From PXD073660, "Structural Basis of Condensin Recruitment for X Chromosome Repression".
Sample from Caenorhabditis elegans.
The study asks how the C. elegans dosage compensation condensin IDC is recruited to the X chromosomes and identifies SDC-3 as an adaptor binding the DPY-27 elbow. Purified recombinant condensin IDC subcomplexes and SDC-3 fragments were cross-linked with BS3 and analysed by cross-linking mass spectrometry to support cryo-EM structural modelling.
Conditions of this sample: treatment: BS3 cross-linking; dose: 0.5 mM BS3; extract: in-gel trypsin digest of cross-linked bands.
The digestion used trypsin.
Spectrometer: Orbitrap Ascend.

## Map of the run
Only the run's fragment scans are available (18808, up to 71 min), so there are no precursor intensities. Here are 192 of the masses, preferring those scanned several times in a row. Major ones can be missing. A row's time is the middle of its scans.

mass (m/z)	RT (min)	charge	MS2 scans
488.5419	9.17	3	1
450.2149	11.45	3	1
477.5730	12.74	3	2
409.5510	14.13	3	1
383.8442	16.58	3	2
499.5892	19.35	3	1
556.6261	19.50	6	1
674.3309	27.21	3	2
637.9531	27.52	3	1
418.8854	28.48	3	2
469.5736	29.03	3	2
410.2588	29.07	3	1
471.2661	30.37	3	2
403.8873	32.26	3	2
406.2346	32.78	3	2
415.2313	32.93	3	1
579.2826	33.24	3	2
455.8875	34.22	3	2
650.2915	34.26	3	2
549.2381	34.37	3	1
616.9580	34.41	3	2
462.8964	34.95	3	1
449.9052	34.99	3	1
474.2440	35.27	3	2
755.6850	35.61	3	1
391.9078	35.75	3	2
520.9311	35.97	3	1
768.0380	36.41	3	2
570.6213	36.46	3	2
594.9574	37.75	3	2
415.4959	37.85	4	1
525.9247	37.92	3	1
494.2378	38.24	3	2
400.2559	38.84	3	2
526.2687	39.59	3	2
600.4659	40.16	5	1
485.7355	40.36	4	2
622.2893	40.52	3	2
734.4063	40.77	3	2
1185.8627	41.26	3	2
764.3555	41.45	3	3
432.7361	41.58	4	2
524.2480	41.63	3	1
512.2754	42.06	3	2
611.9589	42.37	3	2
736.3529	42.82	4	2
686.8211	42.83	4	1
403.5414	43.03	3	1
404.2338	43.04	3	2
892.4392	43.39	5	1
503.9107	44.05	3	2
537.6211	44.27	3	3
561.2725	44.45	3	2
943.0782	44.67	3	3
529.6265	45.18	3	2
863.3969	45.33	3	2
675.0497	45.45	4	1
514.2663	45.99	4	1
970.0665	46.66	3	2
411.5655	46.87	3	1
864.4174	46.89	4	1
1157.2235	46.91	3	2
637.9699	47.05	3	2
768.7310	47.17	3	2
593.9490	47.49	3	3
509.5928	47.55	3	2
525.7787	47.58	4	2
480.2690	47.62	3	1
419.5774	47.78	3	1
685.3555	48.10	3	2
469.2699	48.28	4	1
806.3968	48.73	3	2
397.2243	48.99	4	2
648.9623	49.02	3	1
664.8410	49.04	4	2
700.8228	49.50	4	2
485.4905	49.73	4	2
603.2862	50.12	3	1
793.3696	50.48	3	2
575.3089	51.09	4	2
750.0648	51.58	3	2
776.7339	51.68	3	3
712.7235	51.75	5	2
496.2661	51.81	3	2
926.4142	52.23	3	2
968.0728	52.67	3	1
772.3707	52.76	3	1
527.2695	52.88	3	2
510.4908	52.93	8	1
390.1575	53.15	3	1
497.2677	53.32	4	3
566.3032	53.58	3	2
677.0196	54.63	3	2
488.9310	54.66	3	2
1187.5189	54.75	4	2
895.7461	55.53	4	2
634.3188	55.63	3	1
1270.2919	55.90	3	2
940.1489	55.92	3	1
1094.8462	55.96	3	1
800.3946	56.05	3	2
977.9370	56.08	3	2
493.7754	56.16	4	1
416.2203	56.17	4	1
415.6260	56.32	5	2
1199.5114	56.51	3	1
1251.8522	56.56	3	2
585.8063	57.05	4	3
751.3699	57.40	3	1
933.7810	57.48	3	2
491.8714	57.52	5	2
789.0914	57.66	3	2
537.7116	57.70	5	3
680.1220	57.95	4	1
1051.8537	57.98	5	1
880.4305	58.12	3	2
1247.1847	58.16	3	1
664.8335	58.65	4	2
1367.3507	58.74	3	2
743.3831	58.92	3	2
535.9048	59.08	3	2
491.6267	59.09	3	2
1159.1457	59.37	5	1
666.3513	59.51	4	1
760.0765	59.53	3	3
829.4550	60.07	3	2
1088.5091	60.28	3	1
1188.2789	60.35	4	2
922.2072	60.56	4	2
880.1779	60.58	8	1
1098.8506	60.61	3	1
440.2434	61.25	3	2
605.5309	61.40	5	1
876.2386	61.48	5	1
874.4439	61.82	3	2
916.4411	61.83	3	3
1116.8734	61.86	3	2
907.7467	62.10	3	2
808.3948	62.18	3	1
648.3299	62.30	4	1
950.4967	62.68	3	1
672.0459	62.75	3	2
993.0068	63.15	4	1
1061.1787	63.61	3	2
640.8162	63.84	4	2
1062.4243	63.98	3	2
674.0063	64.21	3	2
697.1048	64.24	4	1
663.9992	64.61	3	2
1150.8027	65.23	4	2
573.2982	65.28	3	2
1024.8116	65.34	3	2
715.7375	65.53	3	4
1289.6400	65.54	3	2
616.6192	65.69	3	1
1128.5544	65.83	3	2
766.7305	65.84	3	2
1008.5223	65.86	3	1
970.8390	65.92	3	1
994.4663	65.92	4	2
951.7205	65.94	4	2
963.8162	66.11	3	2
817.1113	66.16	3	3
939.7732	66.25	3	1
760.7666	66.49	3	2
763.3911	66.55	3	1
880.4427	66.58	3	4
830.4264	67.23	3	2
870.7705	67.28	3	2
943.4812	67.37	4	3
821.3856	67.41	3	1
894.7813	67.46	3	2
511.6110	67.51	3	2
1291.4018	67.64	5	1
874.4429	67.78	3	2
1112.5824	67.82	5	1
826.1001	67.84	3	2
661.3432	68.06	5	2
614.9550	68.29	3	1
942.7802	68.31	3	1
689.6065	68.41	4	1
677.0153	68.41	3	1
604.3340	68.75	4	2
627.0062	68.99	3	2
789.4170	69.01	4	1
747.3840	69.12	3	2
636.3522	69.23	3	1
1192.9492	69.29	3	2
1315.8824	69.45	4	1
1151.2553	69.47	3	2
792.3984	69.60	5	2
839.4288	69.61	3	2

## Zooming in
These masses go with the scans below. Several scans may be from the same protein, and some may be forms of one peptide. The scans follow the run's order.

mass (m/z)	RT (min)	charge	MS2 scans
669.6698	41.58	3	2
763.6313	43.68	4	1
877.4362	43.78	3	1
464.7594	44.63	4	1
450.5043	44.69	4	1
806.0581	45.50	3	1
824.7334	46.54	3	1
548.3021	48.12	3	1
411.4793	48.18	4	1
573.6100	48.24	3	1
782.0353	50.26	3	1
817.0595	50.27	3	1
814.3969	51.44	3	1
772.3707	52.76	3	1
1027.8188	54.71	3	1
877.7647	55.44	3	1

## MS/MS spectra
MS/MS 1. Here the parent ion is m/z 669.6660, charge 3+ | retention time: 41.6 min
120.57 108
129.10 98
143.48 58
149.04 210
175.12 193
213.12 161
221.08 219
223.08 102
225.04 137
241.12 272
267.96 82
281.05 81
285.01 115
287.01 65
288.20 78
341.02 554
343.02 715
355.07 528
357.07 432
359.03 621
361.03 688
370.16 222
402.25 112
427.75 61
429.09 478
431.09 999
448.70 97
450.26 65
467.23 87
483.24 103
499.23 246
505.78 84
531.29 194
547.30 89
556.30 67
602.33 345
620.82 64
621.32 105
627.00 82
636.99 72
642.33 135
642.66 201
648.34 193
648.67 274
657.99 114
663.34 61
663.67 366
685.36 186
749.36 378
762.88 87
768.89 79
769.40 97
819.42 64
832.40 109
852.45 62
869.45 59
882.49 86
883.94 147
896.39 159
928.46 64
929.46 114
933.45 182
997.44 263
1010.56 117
Suggested sequence: [Acetyl]-VDELKGTLQTMM[Oxidation]AENIR
Probability: 35%
Alternative assignments: anything else (confidence 65%)
From: Chromosome condensation protein dpy-27 (dpy-27, P48996), if the peptide is right
Fragment annotation:
* 175.12 = y1
* 288.20 = y2
* 402.25 = y3
* 531.29 = y4
* 602.33 = y5
* 620.82 = b11-H2O++
* 648.34 = precursor-CH4SO+++
* 648.67 = precursor-CH4SO+++ 13C
* 663.67 = precursor-H2O+++
* 685.36 = y6-CH4SO
* 749.36 = y6

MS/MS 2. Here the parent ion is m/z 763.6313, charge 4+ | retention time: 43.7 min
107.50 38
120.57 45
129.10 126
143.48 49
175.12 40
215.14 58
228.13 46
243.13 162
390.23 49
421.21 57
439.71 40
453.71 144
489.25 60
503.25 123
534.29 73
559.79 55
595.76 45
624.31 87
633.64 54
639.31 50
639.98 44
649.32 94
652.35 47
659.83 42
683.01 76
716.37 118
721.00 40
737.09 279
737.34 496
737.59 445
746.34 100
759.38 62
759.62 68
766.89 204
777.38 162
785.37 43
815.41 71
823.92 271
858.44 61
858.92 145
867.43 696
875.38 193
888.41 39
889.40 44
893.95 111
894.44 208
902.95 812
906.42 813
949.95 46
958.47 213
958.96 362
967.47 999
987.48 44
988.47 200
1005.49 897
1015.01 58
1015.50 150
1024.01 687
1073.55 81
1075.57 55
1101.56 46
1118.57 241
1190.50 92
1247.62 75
Suggested sequence: KYELDQEVIEASNTQEVTYRHQATAK
Probability: 99%
From: Chromosome condensation protein dpy-27 (dpy-27, P48996)
Fragment annotation:
* 129.10 = y1-H2O
* 215.14 = int. EL-CO
* 243.13 = int. EL
* 390.23 = y4
* 421.21 = b3
* 453.71 = b7++
* 503.25 = b8++
* 534.29 = b4
* 559.79 = b9++
* 624.31 = b10++
* 649.32 = b5
* 659.83 = b11++
* 683.01 = y18+++
* 716.37 = y12++
* 759.38 = precursor-NH3++++
* 759.62 = precursor-NH3++++ 13C
* 766.89 = y13++
* 777.38 = b6
* 815.41 = y14-NH3++
* 823.92 = y14++
* 858.92 = y15-NH3++
* 867.43 = y15++
* 888.41 = b7-H2O
* 889.40 = b7-NH3
* 893.95 = y16-H2O++
* 894.44 = y16-NH3++
* 902.95 = y16++
* 906.42 = b7
* 958.47 = y17-H2O++
* 958.96 = y17-NH3++
* 967.47 = y17++
* 987.48 = b8-H2O
* 988.47 = b8-NH3
* 1005.49 = b8
* 1015.01 = y18-H2O++
* 1015.50 = y18-NH3++
* 1024.01 = y18++
* 1073.55 = y19++
* 1075.57 = y9
* 1101.56 = b9-NH3
* 1118.57 = b9
* 1247.62 = b10

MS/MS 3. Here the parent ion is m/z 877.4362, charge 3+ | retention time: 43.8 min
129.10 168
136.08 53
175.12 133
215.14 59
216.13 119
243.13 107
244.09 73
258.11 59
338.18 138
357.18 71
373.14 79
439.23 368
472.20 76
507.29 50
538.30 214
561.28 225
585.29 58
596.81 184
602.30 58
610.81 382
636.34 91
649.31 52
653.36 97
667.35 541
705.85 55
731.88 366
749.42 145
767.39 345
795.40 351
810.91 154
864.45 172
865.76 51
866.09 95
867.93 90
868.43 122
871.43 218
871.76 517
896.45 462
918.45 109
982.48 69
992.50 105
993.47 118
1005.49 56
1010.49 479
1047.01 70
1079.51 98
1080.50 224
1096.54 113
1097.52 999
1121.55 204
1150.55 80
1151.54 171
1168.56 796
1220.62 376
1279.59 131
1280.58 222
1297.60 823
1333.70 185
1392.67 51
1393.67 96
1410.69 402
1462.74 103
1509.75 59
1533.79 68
Suggested sequence: SKKYELDQEVIEASNTQEVTYR
Probability: 99%
From: Chromosome condensation protein dpy-27 (dpy-27, P48996)
Fragment annotation:
* 136.08 = imm. Y
* 175.12 = y1
* 215.14 = int. EL-CO
* 216.13 = b2
* 243.13 = int. EL
* 244.09 = int. DQ
* 258.11 = int. QE
* 338.18 = y2
* 357.18 = int. LDQ
* 373.14 = int. DQE
* 439.23 = y3
* 472.20 = int. DQEV
* 507.29 = b4
* 538.30 = y4
* 561.28 = b9++
* 602.30 = b10-NH3++
* 610.81 = b10++
* 636.34 = b5
* 649.31 = y11++
* 667.35 = y5
* 705.85 = y12++
* 731.88 = b12++
* 749.42 = b6
* 767.39 = b13++
* 795.40 = y6
* 810.91 = b14++
* 864.45 = b7
* 867.93 = b15++
* 868.43 = b15++ 13C
* 871.43 = precursor-H2O+++
* 871.76 = precursor-NH3+++
* 896.45 = y7
* 918.45 = b16++
* 982.48 = b17++
* 992.50 = b8
* 993.47 = y8-NH3
* 1010.49 = y8
* 1047.01 = b18++
* 1079.51 = y9-H2O
* 1080.50 = y9-NH3
* 1096.54 = b19++
* 1097.52 = y9
* 1121.55 = b9
* 1150.55 = y10-H2O
* 1151.54 = y10-NH3
* 1168.56 = y10
* 1220.62 = b10
* 1279.59 = y11-H2O
* 1280.58 = y11-NH3
* 1297.60 = y11
* 1333.70 = b11
* 1392.67 = y12-H2O
* 1393.67 = y12-NH3
* 1410.69 = y12
* 1462.74 = b12
* 1509.75 = y13
* 1533.79 = b13

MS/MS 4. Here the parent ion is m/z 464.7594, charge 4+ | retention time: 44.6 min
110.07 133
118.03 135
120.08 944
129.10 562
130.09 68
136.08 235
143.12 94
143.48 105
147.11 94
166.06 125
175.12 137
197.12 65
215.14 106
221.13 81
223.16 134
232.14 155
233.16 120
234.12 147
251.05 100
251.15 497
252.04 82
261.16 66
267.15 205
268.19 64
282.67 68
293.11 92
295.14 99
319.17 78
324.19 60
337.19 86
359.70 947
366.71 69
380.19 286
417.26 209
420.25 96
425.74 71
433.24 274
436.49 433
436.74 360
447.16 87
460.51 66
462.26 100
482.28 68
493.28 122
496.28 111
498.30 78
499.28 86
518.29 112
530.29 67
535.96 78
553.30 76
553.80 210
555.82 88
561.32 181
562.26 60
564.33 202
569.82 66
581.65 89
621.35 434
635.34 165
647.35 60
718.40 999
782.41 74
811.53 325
Suggested sequence: LHELKEAGLFPGFK[Carbamidomethyl]GR
Probability: 90%
From: Chromosome condensation protein dpy-27 (dpy-27, P48996)
Fragment annotation:
* 110.07 = imm. H
* 120.08 = imm. F
* 175.12 = y1
* 223.16 = a2
* 232.14 = y2
* 233.16 = int. LF-CO
* 251.15 = b2
* 261.16 = int. LF
* 282.67 = y4++
* 359.70 = y6++
* 366.71 = b6-H2O++
* 380.19 = b3
* 417.26 = y3
* 433.24 = y7++
* 436.49 = y15++++
* 436.74 = y15++++ 13C
* 460.51 = precursor-NH3++++
* 493.28 = b4
* 496.28 = b9++
* 518.29 = y9++
* 535.96 = y14+++
* 553.80 = y10++
* 564.33 = y4
* 569.82 = b10++
* 581.65 = y15+++
* 621.35 = y5
* 718.40 = y6

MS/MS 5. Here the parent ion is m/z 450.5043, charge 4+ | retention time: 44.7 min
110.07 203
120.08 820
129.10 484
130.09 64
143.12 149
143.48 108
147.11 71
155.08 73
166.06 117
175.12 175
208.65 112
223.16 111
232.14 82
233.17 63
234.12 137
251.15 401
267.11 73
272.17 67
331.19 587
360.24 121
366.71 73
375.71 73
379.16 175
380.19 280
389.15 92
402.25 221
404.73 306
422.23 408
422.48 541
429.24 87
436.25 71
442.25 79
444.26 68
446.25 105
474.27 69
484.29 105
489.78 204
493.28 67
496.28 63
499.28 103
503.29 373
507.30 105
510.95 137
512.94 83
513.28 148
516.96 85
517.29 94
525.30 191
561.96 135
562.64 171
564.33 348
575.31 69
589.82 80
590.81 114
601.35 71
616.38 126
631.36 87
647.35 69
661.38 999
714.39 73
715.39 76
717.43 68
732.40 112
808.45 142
Relative to scan 4, the neutral mass is about 57.02 Da lighter. Recurring here: that scan's b2, b3, b4, b9++, y1 and y2. Shifted by that mass, divided by the ion's charge: that scan's y3 to 360.24, y4 to 507.30, y5 to 564.33, y6 to 661.38, y6++ to 331.19.
Suggested sequence: LHELKEAGLFPGFKGR
Probability: 99%
From: Chromosome condensation protein dpy-27 (dpy-27, P48996)
Fragment annotation:
* 110.07 = imm. H
* 120.08 = imm. F
* 155.08 = int. PG
* 175.12 = y1
* 223.16 = a2
* 232.14 = y2
* 251.15 = b2
* 267.11 = int. HE
* 331.19 = y6++
* 360.24 = y3
* 366.71 = b6-H2O++
* 375.71 = b6++
* 380.19 = b3
* 404.73 = y7++
* 422.23 = y15++++
* 422.48 = y15++++ 13C
* 436.25 = y12+++
* 446.25 = precursor-NH3++++
* 489.78 = y9++
* 493.28 = b4
* 496.28 = b9++
* 507.30 = y4
* 516.96 = y14+++
* 517.29 = y14+++ 13C
* 525.30 = y10++
* 562.64 = y15+++
* 564.33 = y5
* 589.82 = y11++
* 661.38 = y6
* 732.40 = b6-H2O
* 808.45 = y7

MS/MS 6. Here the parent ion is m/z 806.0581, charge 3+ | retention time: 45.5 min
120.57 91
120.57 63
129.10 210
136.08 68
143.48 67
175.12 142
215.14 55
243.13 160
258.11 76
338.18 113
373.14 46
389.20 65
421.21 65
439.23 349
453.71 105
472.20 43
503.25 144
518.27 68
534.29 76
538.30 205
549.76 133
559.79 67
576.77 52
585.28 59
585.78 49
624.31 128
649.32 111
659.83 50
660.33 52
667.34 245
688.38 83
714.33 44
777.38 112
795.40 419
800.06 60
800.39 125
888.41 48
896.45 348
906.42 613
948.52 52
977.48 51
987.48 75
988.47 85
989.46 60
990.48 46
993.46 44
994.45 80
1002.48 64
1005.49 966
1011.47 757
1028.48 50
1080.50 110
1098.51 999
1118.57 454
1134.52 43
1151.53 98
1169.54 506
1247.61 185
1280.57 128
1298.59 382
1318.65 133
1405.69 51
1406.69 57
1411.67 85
Relative to scan 3, this peptide measures about 214.13 Da lighter. The peaks in common include that scan's y1, y2, y3, y4, y5, y6 and y7. Shifted by that mass, divided by the ion's charge: scan 3's b19++ to 989.46 (b17++ here).
Suggested sequence: KYELDQEVIEASN[Deamidated]TQEVTYR
Probability: 99%
From: Chromosome condensation protein dpy-27 (dpy-27, P48996)
Fragment annotation:
* 136.08 = imm. Y
* 175.12 = y1
* 215.14 = int. EL-CO
* 243.13 = int. EL
* 258.11 = int. QE
* 338.18 = y2
* 373.14 = int. DQE
* 389.20 = b6++
* 421.21 = b3
* 439.23 = y3
* 453.71 = b7++
* 472.20 = int. DQEV
* 503.25 = b8++
* 534.29 = b4
* 538.30 = y4
* 549.76 = y9++
* 559.79 = b9++
* 624.31 = b10++
* 649.32 = b5
* 659.83 = b11++
* 660.33 = b11++ 13C
* 667.34 = y5
* 777.38 = b6
* 795.40 = y6
* 800.06 = precursor-H2O+++
* 800.39 = precursor-NH3+++
* 888.41 = b7-H2O
* 896.45 = y7
* 906.42 = b7
* 987.48 = b8-H2O
* 989.46 = b17++
* 993.46 = y8-H2O
* 994.45 = y8-NH3
* 1005.49 = b8
* 1011.47 = y8
* 1080.50 = y9-H2O
* 1098.51 = y9
* 1118.57 = b9
* 1151.53 = y10-H2O
* 1169.54 = y10
* 1247.61 = b10
* 1280.57 = y11-H2O
* 1298.59 = y11
* 1318.65 = b11
* 1405.69 = b12
* 1406.69 = b12 13C
* 1411.67 = y12

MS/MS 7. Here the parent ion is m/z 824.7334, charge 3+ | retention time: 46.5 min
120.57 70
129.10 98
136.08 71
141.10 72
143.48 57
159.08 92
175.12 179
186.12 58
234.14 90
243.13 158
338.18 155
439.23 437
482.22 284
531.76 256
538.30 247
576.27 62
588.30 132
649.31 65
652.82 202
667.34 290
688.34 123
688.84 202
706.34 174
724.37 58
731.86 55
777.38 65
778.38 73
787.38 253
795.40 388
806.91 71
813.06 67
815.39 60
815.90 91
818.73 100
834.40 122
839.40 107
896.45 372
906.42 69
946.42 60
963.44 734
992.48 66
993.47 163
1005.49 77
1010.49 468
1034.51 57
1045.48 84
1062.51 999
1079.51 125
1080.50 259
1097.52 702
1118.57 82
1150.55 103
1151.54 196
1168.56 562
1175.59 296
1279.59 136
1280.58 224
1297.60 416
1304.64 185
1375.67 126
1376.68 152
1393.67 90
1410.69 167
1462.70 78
Against scan 6, the neutral mass is about 56.03 Da heavier. Shared peaks include scan 6's y1, y2, y3, y4, y5, y6 and y7.
Suggested sequence: K[Carbamidomethyl]YELDQEVIEASNTQEVTYR
Probability: 50%
Alternative assignments: [Carbamidomethyl]-KYELDQEVIEASNTQEVTYR (confidence 10%); KYELD[Carbamidomethyl]QEVIEASNTQEVTYR (confidence 10%); KYE[Carbamidomethyl]LDQEVIEASNTQEVTYR (confidence 10%); anything else (confidence 20%)
These differ only in where the modification sits.
From: Chromosome condensation protein dpy-27 (dpy-27, P48996)
Fragment annotation for the leading candidate:
* 136.08 = imm. Y
* 159.08 = int. AS
* 175.12 = y1
* 243.13 = int. EL
* 338.18 = y2
* 439.23 = y3
* 482.22 = b7++
* 531.76 = b8++
* 538.30 = y4
* 576.27 = y10-NH3++
* 588.30 = b9++
* 652.82 = b10++
* 667.34 = y5
* 688.34 = b11++
* 688.84 = b11++ 13C
* 706.34 = b5
* 731.86 = b12++
* 777.38 = y6-H2O
* 795.40 = y6
* 818.73 = precursor-H2O+++
* 834.40 = b6
* 839.40 = b14++
* 896.45 = y7
* 946.42 = b7-NH3
* 963.44 = b7
* 992.48 = y8-H2O
* 993.47 = y8-NH3
* 1010.49 = y8
* 1034.51 = a8
* 1045.48 = b8-NH3
* 1062.51 = b8
* 1079.51 = y9-H2O
* 1080.50 = y9-NH3
* 1097.52 = y9
* 1150.55 = y10-H2O
* 1151.54 = y10-NH3
* 1168.56 = y10
* 1175.59 = b9
* 1279.59 = y11-H2O
* 1280.58 = y11-NH3
* 1297.60 = y11
* 1304.64 = b10
* 1375.67 = b11
* 1376.68 = b11 13C
* 1393.67 = y12-NH3
* 1410.69 = y12
* 1462.70 = b12

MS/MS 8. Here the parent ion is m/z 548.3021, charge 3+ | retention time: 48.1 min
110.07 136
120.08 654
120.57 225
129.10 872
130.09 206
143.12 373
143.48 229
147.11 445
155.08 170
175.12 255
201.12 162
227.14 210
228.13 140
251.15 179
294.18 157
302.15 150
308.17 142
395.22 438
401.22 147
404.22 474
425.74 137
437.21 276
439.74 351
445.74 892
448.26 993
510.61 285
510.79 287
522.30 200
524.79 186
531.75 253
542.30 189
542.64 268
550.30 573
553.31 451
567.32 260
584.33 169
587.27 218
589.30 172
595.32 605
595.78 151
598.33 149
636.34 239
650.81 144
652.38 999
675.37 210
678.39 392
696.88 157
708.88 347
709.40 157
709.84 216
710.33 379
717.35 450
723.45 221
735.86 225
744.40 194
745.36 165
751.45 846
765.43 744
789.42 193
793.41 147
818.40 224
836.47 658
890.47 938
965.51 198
Suggested sequence: [Carbamidomethyl]-LHELKEAGLFPGFK
Probability: 50%
Alternative assignments: LHE[Carbamidomethyl]LKEAGLFPGFK (confidence 15%); LH[Carbamidomethyl]ELKEAGLFPGFK (confidence 10%); anything else (confidence 25%)
These differ only in where the modification sits.
From: Chromosome condensation protein dpy-27 (dpy-27, P48996), if the peptide is right
Fragment annotation for the leading candidate:
* 110.07 = imm. H
* 120.08 = imm. F
* 129.10 = y1-H2O
* 130.09 = y1-NH3
* 143.12 = a1
* 147.11 = y1
* 155.08 = int. PG
* 294.18 = y2
* 302.15 = int. FPG
* 308.17 = b2
* 395.22 = b6-H2O++
* 404.22 = b6++
* 437.21 = b3
* 439.74 = b7++
* 448.26 = y4
* 522.30 = a4
* 524.79 = b9++
* 542.30 = precursor-H2O+++
* 542.64 = precursor-H2O+++ 13C
* 550.30 = b4
* 595.32 = y5
* 598.33 = b10++
* 675.37 = b12++
* 678.39 = b5
* 765.43 = y7
* 789.42 = b6-H2O
* 836.47 = y8
* 965.51 = y9

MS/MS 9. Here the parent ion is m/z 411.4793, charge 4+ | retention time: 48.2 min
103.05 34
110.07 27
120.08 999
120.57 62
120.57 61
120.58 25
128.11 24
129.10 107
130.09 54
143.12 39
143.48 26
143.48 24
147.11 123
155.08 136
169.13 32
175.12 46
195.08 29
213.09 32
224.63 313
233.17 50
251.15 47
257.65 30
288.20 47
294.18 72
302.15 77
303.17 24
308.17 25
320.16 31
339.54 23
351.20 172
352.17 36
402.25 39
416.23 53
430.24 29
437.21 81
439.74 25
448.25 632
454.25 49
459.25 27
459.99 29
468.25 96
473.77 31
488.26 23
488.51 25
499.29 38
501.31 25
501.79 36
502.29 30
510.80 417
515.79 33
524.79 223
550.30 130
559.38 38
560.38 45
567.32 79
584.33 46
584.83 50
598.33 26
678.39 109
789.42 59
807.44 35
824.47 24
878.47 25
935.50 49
Suggested sequence: [Carbamidomethyl]-LHELKEAGLFPGFK
Probability: 60%
Alternative assignments: LH[Carbamidomethyl]ELKEAGLFPGFK (confidence 5%); LHE[Carbamidomethyl]LKEAGLFPGFK (confidence 5%); anything else (confidence 30%)
These differ only in where the modification sits.
From: Chromosome condensation protein dpy-27 (dpy-27, P48996), if the peptide is right
Fragment annotation for the leading candidate:
* 110.07 = imm. H
* 120.08 = imm. F
* 129.10 = y1-H2O
* 130.09 = y1-NH3
* 143.12 = a1
* 147.11 = y1
* 155.08 = int. PG
* 224.63 = y4++
* 294.18 = y2
* 302.15 = int. FPG
* 308.17 = b2
* 351.20 = y3
* 430.24 = y4-H2O
* 437.21 = b3
* 439.74 = b7++
* 448.25 = y4
* 459.25 = b8-H2O++
* 468.25 = b8++
* 515.79 = b9-H2O++
* 524.79 = b9++
* 550.30 = b4
* 598.33 = b10++
* 678.39 = b5
* 789.42 = b6-H2O
* 807.44 = b6
* 878.47 = b7
* 935.50 = b8

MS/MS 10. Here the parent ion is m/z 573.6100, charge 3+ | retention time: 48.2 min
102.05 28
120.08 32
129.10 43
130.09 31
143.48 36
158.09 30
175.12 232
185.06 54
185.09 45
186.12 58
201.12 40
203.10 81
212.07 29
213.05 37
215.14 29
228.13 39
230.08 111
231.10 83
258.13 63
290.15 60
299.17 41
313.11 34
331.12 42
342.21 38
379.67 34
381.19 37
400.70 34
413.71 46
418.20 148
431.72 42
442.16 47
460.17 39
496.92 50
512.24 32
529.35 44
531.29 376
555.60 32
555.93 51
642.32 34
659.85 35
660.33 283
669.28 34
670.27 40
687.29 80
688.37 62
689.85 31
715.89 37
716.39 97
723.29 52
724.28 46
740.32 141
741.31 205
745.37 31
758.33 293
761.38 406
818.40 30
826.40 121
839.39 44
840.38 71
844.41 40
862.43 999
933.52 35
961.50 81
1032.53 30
Suggested sequence: DNTELNAVTTELQDR
Probability: 99%
From: Chromosome condensation protein dpy-27 (dpy-27, P48996)
Fragment annotation:
* 102.05 = imm. E
* 158.09 = y1-NH3
* 175.12 = y1
* 185.09 = int. TT-H2O
* 201.12 = int. VT
* 203.10 = int. TT
* 212.07 = b2-H2O
* 213.05 = b2-NH3
* 228.13 = int. LN
* 230.08 = b2
* 231.10 = int. TE
* 290.15 = y2
* 299.17 = int. LNA
* 313.11 = b3-H2O
* 331.12 = b3
* 381.19 = y6++
* 418.20 = y3
* 431.72 = y7++
* 442.16 = b4-H2O
* 460.17 = b4
* 531.29 = y4
* 642.32 = y5-H2O
* 660.33 = y5
* 669.28 = b6-H2O
* 670.27 = b6-NH3
* 687.29 = b6
* 740.32 = b7-H2O
* 741.31 = b7-NH3
* 745.37 = y13++
* 758.33 = b7
* 761.38 = y6
* 839.39 = b8-H2O
* 840.38 = b8-NH3
* 844.41 = y7-H2O
* 862.43 = y7
* 961.50 = y8
* 1032.53 = y9

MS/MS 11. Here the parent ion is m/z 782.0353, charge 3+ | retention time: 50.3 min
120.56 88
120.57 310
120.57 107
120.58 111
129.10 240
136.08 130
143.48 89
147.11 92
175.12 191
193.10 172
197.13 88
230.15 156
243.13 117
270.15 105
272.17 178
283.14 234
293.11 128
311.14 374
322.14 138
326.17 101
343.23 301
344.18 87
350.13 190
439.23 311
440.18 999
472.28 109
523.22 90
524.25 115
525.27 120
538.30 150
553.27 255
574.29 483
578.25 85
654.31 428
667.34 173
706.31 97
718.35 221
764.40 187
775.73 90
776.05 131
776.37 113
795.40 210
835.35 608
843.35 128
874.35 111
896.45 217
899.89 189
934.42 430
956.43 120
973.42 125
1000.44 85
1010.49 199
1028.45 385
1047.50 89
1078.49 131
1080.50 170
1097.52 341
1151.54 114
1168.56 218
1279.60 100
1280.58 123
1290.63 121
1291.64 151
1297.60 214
Suggested sequence: [Carbamidomethyl]-YELDQEVIEASNTQEVTYR
Probability: 35%
Alternative assignments: YE[Carbamidomethyl]LDQEVIEASNTQEVTYR (confidence 20%); YELD[Carbamidomethyl]QEVIEASNTQEVTYR (confidence 20%); anything else (confidence 25%)
These differ only in where the modification sits.
From: Chromosome condensation protein dpy-27 (dpy-27, P48996), if the peptide is right
Fragment annotation for the leading candidate:
* 136.08 = imm. Y
* 175.12 = y1
* 193.10 = a1
* 322.14 = a2
* 350.13 = b2
* 439.23 = y3
* 538.30 = y4
* 578.25 = b4
* 667.34 = y5
* 706.31 = b5
* 795.40 = y6
* 835.35 = b6
* 896.45 = y7
* 934.42 = b7
* 1010.49 = y8
* 1047.50 = b8
* 1080.50 = y9-NH3
* 1097.52 = y9
* 1151.54 = y10-NH3
* 1168.56 = y10
* 1279.60 = y11-H2O
* 1280.58 = y11-NH3
* 1297.60 = y11

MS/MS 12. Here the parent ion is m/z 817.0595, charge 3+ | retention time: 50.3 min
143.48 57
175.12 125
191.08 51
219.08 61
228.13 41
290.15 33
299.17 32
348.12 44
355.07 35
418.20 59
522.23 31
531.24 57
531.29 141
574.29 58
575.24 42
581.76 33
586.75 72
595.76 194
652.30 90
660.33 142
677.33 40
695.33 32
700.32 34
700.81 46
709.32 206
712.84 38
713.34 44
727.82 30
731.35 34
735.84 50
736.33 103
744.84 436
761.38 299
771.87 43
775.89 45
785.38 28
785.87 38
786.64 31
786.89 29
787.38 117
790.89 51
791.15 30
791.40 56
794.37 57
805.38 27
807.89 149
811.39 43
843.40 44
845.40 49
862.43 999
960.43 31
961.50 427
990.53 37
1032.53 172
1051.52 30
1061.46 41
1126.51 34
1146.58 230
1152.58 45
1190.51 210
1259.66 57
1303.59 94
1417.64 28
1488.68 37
Compared with scan 10, this peptide measures about 730.35 Da heavier. Shared peaks include scan 10's y2, y3, y4, y5, y6, y7, y8 and y9. Shifted by that mass: scan 10's b2 to 960.43 (b8 here), b3 to 1061.46 (b9 here), b4 to 1190.51 (b10 here), b6 to 1417.64 (b12 here), b7 to 1488.68 (b13 here).
Suggested sequence: M[Oxidation]AENIRDNTELNAVTTELQDR
Probability: 99%
From: Chromosome condensation protein dpy-27 (dpy-27, P48996)
Fragment annotation:
* 175.12 = y1
* 191.08 = a2
* 219.08 = b2
* 228.13 = int. NI
* 290.15 = y2
* 299.17 = int. LNA
* 348.12 = b3
* 418.20 = y3
* 522.23 = b9-H2O++
* 531.24 = b9++
* 531.29 = y4
* 575.24 = b5
* 586.75 = b10-H2O++
* 595.76 = b10++
* 652.30 = b11++
* 660.33 = y5
* 700.32 = b12-H2O++
* 700.81 = b12-NH3++
* 709.32 = b12++
* 713.34 = b6-H2O
* 731.35 = b6
* 735.84 = b13-H2O++
* 736.33 = b13-NH3++
* 744.84 = b13++
* 761.38 = y6
* 785.38 = b14-H2O++
* 785.87 = b14-NH3++
* 794.37 = b14++
* 811.39 = precursor-NH3+++
* 845.40 = y7-NH3
* 862.43 = y7
* 960.43 = b8
* 961.50 = y8
* 1032.53 = y9
* 1051.52 = y18++
* 1061.46 = b9
* 1126.51 = b10-CH4SO
* 1146.58 = y10
* 1190.51 = b10
* 1259.66 = y11
* 1303.59 = b11
* 1417.64 = b12
* 1488.68 = b13

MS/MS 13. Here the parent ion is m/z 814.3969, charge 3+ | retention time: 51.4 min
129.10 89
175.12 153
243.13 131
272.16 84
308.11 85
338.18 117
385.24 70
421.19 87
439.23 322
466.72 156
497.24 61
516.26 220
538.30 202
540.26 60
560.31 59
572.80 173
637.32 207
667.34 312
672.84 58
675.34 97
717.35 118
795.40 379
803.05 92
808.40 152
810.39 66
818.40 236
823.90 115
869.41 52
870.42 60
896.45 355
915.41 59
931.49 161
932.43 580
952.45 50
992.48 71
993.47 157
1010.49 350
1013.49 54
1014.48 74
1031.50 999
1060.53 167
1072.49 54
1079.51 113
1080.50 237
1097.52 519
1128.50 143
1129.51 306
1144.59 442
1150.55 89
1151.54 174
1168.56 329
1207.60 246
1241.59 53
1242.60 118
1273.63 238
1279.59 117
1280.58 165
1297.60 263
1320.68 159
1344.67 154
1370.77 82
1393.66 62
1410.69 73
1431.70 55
Suggested sequence: unknown

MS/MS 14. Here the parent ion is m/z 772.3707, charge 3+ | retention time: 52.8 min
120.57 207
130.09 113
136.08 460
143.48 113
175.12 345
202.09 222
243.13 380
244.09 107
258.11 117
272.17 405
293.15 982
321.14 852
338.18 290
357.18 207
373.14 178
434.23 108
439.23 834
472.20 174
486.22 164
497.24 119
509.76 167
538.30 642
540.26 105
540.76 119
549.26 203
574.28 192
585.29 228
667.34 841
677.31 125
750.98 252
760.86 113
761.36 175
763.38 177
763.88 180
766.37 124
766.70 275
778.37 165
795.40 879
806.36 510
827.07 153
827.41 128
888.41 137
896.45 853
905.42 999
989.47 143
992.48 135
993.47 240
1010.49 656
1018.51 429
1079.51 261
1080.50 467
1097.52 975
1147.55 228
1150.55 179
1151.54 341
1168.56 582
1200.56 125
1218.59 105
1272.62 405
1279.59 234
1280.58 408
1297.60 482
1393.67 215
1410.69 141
Relative to scan 3, the neutral mass is about 315.20 Da lighter. Shared peaks include scan 3's y5, y6, y7, y8, y9, y10, y11 and y12. Moved by the same mass: scan 3's b5 to 321.14 (b2 here), b6 to 434.23 (b3 here), b7 to 549.26 (b4 here), b8 to 677.31 (b5 here), b9 to 806.36 (b6 here).
Suggested sequence: [Dimethyl]-YELDQEVIEASNTQEVTYR
Probability: 90%
From: Chromosome condensation protein dpy-27 (dpy-27, P48996)
Fragment annotation:
* 136.08 = imm. Y
* 175.12 = y1
* 243.13 = int. EL
* 244.09 = int. DQ
* 258.11 = int. QE
* 293.15 = a2
* 321.14 = b2
* 338.18 = y2
* 357.18 = int. LDQ
* 373.14 = int. DQE
* 434.23 = b3
* 439.23 = y3
* 472.20 = int. DQEV
* 486.22 = int. ELDQ
* 497.24 = y8-NH3++
* 538.30 = y4
* 540.26 = y9-H2O++
* 540.76 = y9-NH3++
* 549.26 = b4
* 667.34 = y5
* 677.31 = b5
* 766.37 = precursor-H2O+++
* 766.70 = precursor-NH3+++
* 778.37 = y6-NH3
* 795.40 = y6
* 806.36 = b6
* 896.45 = y7
* 905.42 = b7
* 989.47 = y17-NH3++
* 992.48 = y8-H2O
* 993.47 = y8-NH3
* 1010.49 = y8
* 1018.51 = b8
* 1079.51 = y9-H2O
* 1080.50 = y9-NH3
* 1097.52 = y9
* 1147.55 = b9
* 1150.55 = y10-H2O
* 1168.56 = y10
* 1218.59 = b10
* 1279.59 = y11-H2O
* 1280.58 = y11-NH3
* 1297.60 = y11
* 1393.67 = y12-NH3
* 1410.69 = y12

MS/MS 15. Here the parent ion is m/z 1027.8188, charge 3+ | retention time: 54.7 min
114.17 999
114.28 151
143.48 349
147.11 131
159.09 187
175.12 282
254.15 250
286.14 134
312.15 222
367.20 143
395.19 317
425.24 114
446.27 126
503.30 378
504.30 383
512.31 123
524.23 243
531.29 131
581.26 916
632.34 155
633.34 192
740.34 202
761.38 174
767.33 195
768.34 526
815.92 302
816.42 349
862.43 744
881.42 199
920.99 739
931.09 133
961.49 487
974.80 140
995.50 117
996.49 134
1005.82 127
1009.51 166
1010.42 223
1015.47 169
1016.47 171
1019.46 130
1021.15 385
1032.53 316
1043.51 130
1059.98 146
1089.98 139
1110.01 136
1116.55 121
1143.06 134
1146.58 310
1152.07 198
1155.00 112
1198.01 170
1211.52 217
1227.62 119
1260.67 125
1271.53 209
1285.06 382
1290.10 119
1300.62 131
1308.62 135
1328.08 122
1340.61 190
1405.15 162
Suggested sequence: GTLQTM[Oxidation]MAENIRDN[Deamidated]TELNAVTTELQDR
Probability: 35%
Alternative assignments: GTLQTMM[Oxidation]AENIRDN[Deamidated]TELNAVTTELQDR (confidence 35%); GTLQTMM[Oxidation]AEN[Deamidated]IRDNTELNAVTTELQDR (confidence 15%); anything else (confidence 15%)
These differ only in where the modification sits.
From: Chromosome condensation protein dpy-27 (dpy-27, P48996)
Fragment annotation for the leading candidate:
* 175.12 = y1
* 254.15 = b3-H2O
* 531.29 = y4
* 761.38 = y6
* 862.43 = y7
* 961.49 = y8
* 1016.47 = b18-H2O++
* 1032.53 = y9
* 1043.51 = y18-NH3++
* 1116.55 = y19++
* 1143.06 = y20-H2O++
* 1146.58 = y10
* 1152.07 = y20++

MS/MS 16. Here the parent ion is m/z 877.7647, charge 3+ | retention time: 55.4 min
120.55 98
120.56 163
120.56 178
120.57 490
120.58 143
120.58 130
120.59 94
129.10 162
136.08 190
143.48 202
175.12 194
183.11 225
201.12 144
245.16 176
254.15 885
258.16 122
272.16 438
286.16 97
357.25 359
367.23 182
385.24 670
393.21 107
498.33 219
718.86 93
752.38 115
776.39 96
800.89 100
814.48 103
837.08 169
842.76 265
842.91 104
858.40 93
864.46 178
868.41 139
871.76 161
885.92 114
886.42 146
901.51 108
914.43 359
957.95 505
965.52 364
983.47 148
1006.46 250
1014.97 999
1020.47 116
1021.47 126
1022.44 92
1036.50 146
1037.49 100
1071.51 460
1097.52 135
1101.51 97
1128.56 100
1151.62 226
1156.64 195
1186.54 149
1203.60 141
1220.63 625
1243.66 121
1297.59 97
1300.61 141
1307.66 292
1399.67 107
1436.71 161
Suggested sequence: SKKYELDQ[Deamidated]EVIEASNTQEVTYR
Probability: 30%
Alternative assignments: SKKYELDQEVIEASNTQEVTYR as its M+1 isotope (confidence 10%); anything else (confidence 60%)
Deamidation and a 13C precursor both add about 1 Da.
From: Chromosome condensation protein dpy-27 (dpy-27, P48996), if the peptide is right
Fragment annotation for the leading candidate:
* 136.08 = imm. Y
* 175.12 = y1
* 254.15 = b4++
* 868.41 = b15++
* 871.76 = precursor-H2O+++
* 1097.52 = y9
* 1203.60 = b10-H2O
* 1297.59 = y11

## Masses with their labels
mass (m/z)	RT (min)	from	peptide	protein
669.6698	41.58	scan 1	[Acetyl]-VDELKGTLQTMM[Oxidation]AENIR (only a guess)	dpy-27, if the peptide is right
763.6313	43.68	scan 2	KYELDQEVIEASNTQEVTYRHQATAK	dpy-27
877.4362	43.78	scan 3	SKKYELDQEVIEASNTQEVTYR	dpy-27
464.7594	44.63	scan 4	LHELKEAGLFPGFK[Carbamidomethyl]GR	dpy-27
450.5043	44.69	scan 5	LHELKEAGLFPGFKGR	dpy-27
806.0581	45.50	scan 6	KYELDQEVIEASN[Deamidated]TQEVTYR	dpy-27
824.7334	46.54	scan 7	K[Carbamidomethyl]YELDQEVIEASNTQEVTYR (site uncertain)	dpy-27
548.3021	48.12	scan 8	[Carbamidomethyl]-LHELKEAGLFPGFK (only a guess)	dpy-27, if the peptide is right
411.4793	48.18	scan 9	[Carbamidomethyl]-LHELKEAGLFPGFK (uncertain)	dpy-27, if the peptide is right
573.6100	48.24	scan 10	DNTELNAVTTELQDR	dpy-27
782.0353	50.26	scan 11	[Carbamidomethyl]-YELDQEVIEASNTQEVTYR (only a guess)	dpy-27, if the peptide is right
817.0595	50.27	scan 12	M[Oxidation]AENIRDNTELNAVTTELQDR	dpy-27
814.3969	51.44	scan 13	not assigned	-
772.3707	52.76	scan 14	[Dimethyl]-YELDQEVIEASNTQEVTYR	dpy-27
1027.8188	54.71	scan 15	GTLQTM[Oxidation]MAENIRDN[Deamidated]TELNAVTTELQDR (site uncertain)	dpy-27
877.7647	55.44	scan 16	SKKYELDQ[Deamidated]EVIEASNTQEVTYR (only a guess)	dpy-27, if the peptide is right

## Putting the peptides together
- Scans 2, 3, 4, 5, 6, 7, 10, 12, 14 and 15: 8 peptides of Chromosome condensation protein dpy-27 (dpy-27, P48996). These scans cover residues 534-560 and 583-626 of its 1469 residues. Scans 1, 8, 9, 11 and 16 may belong here too.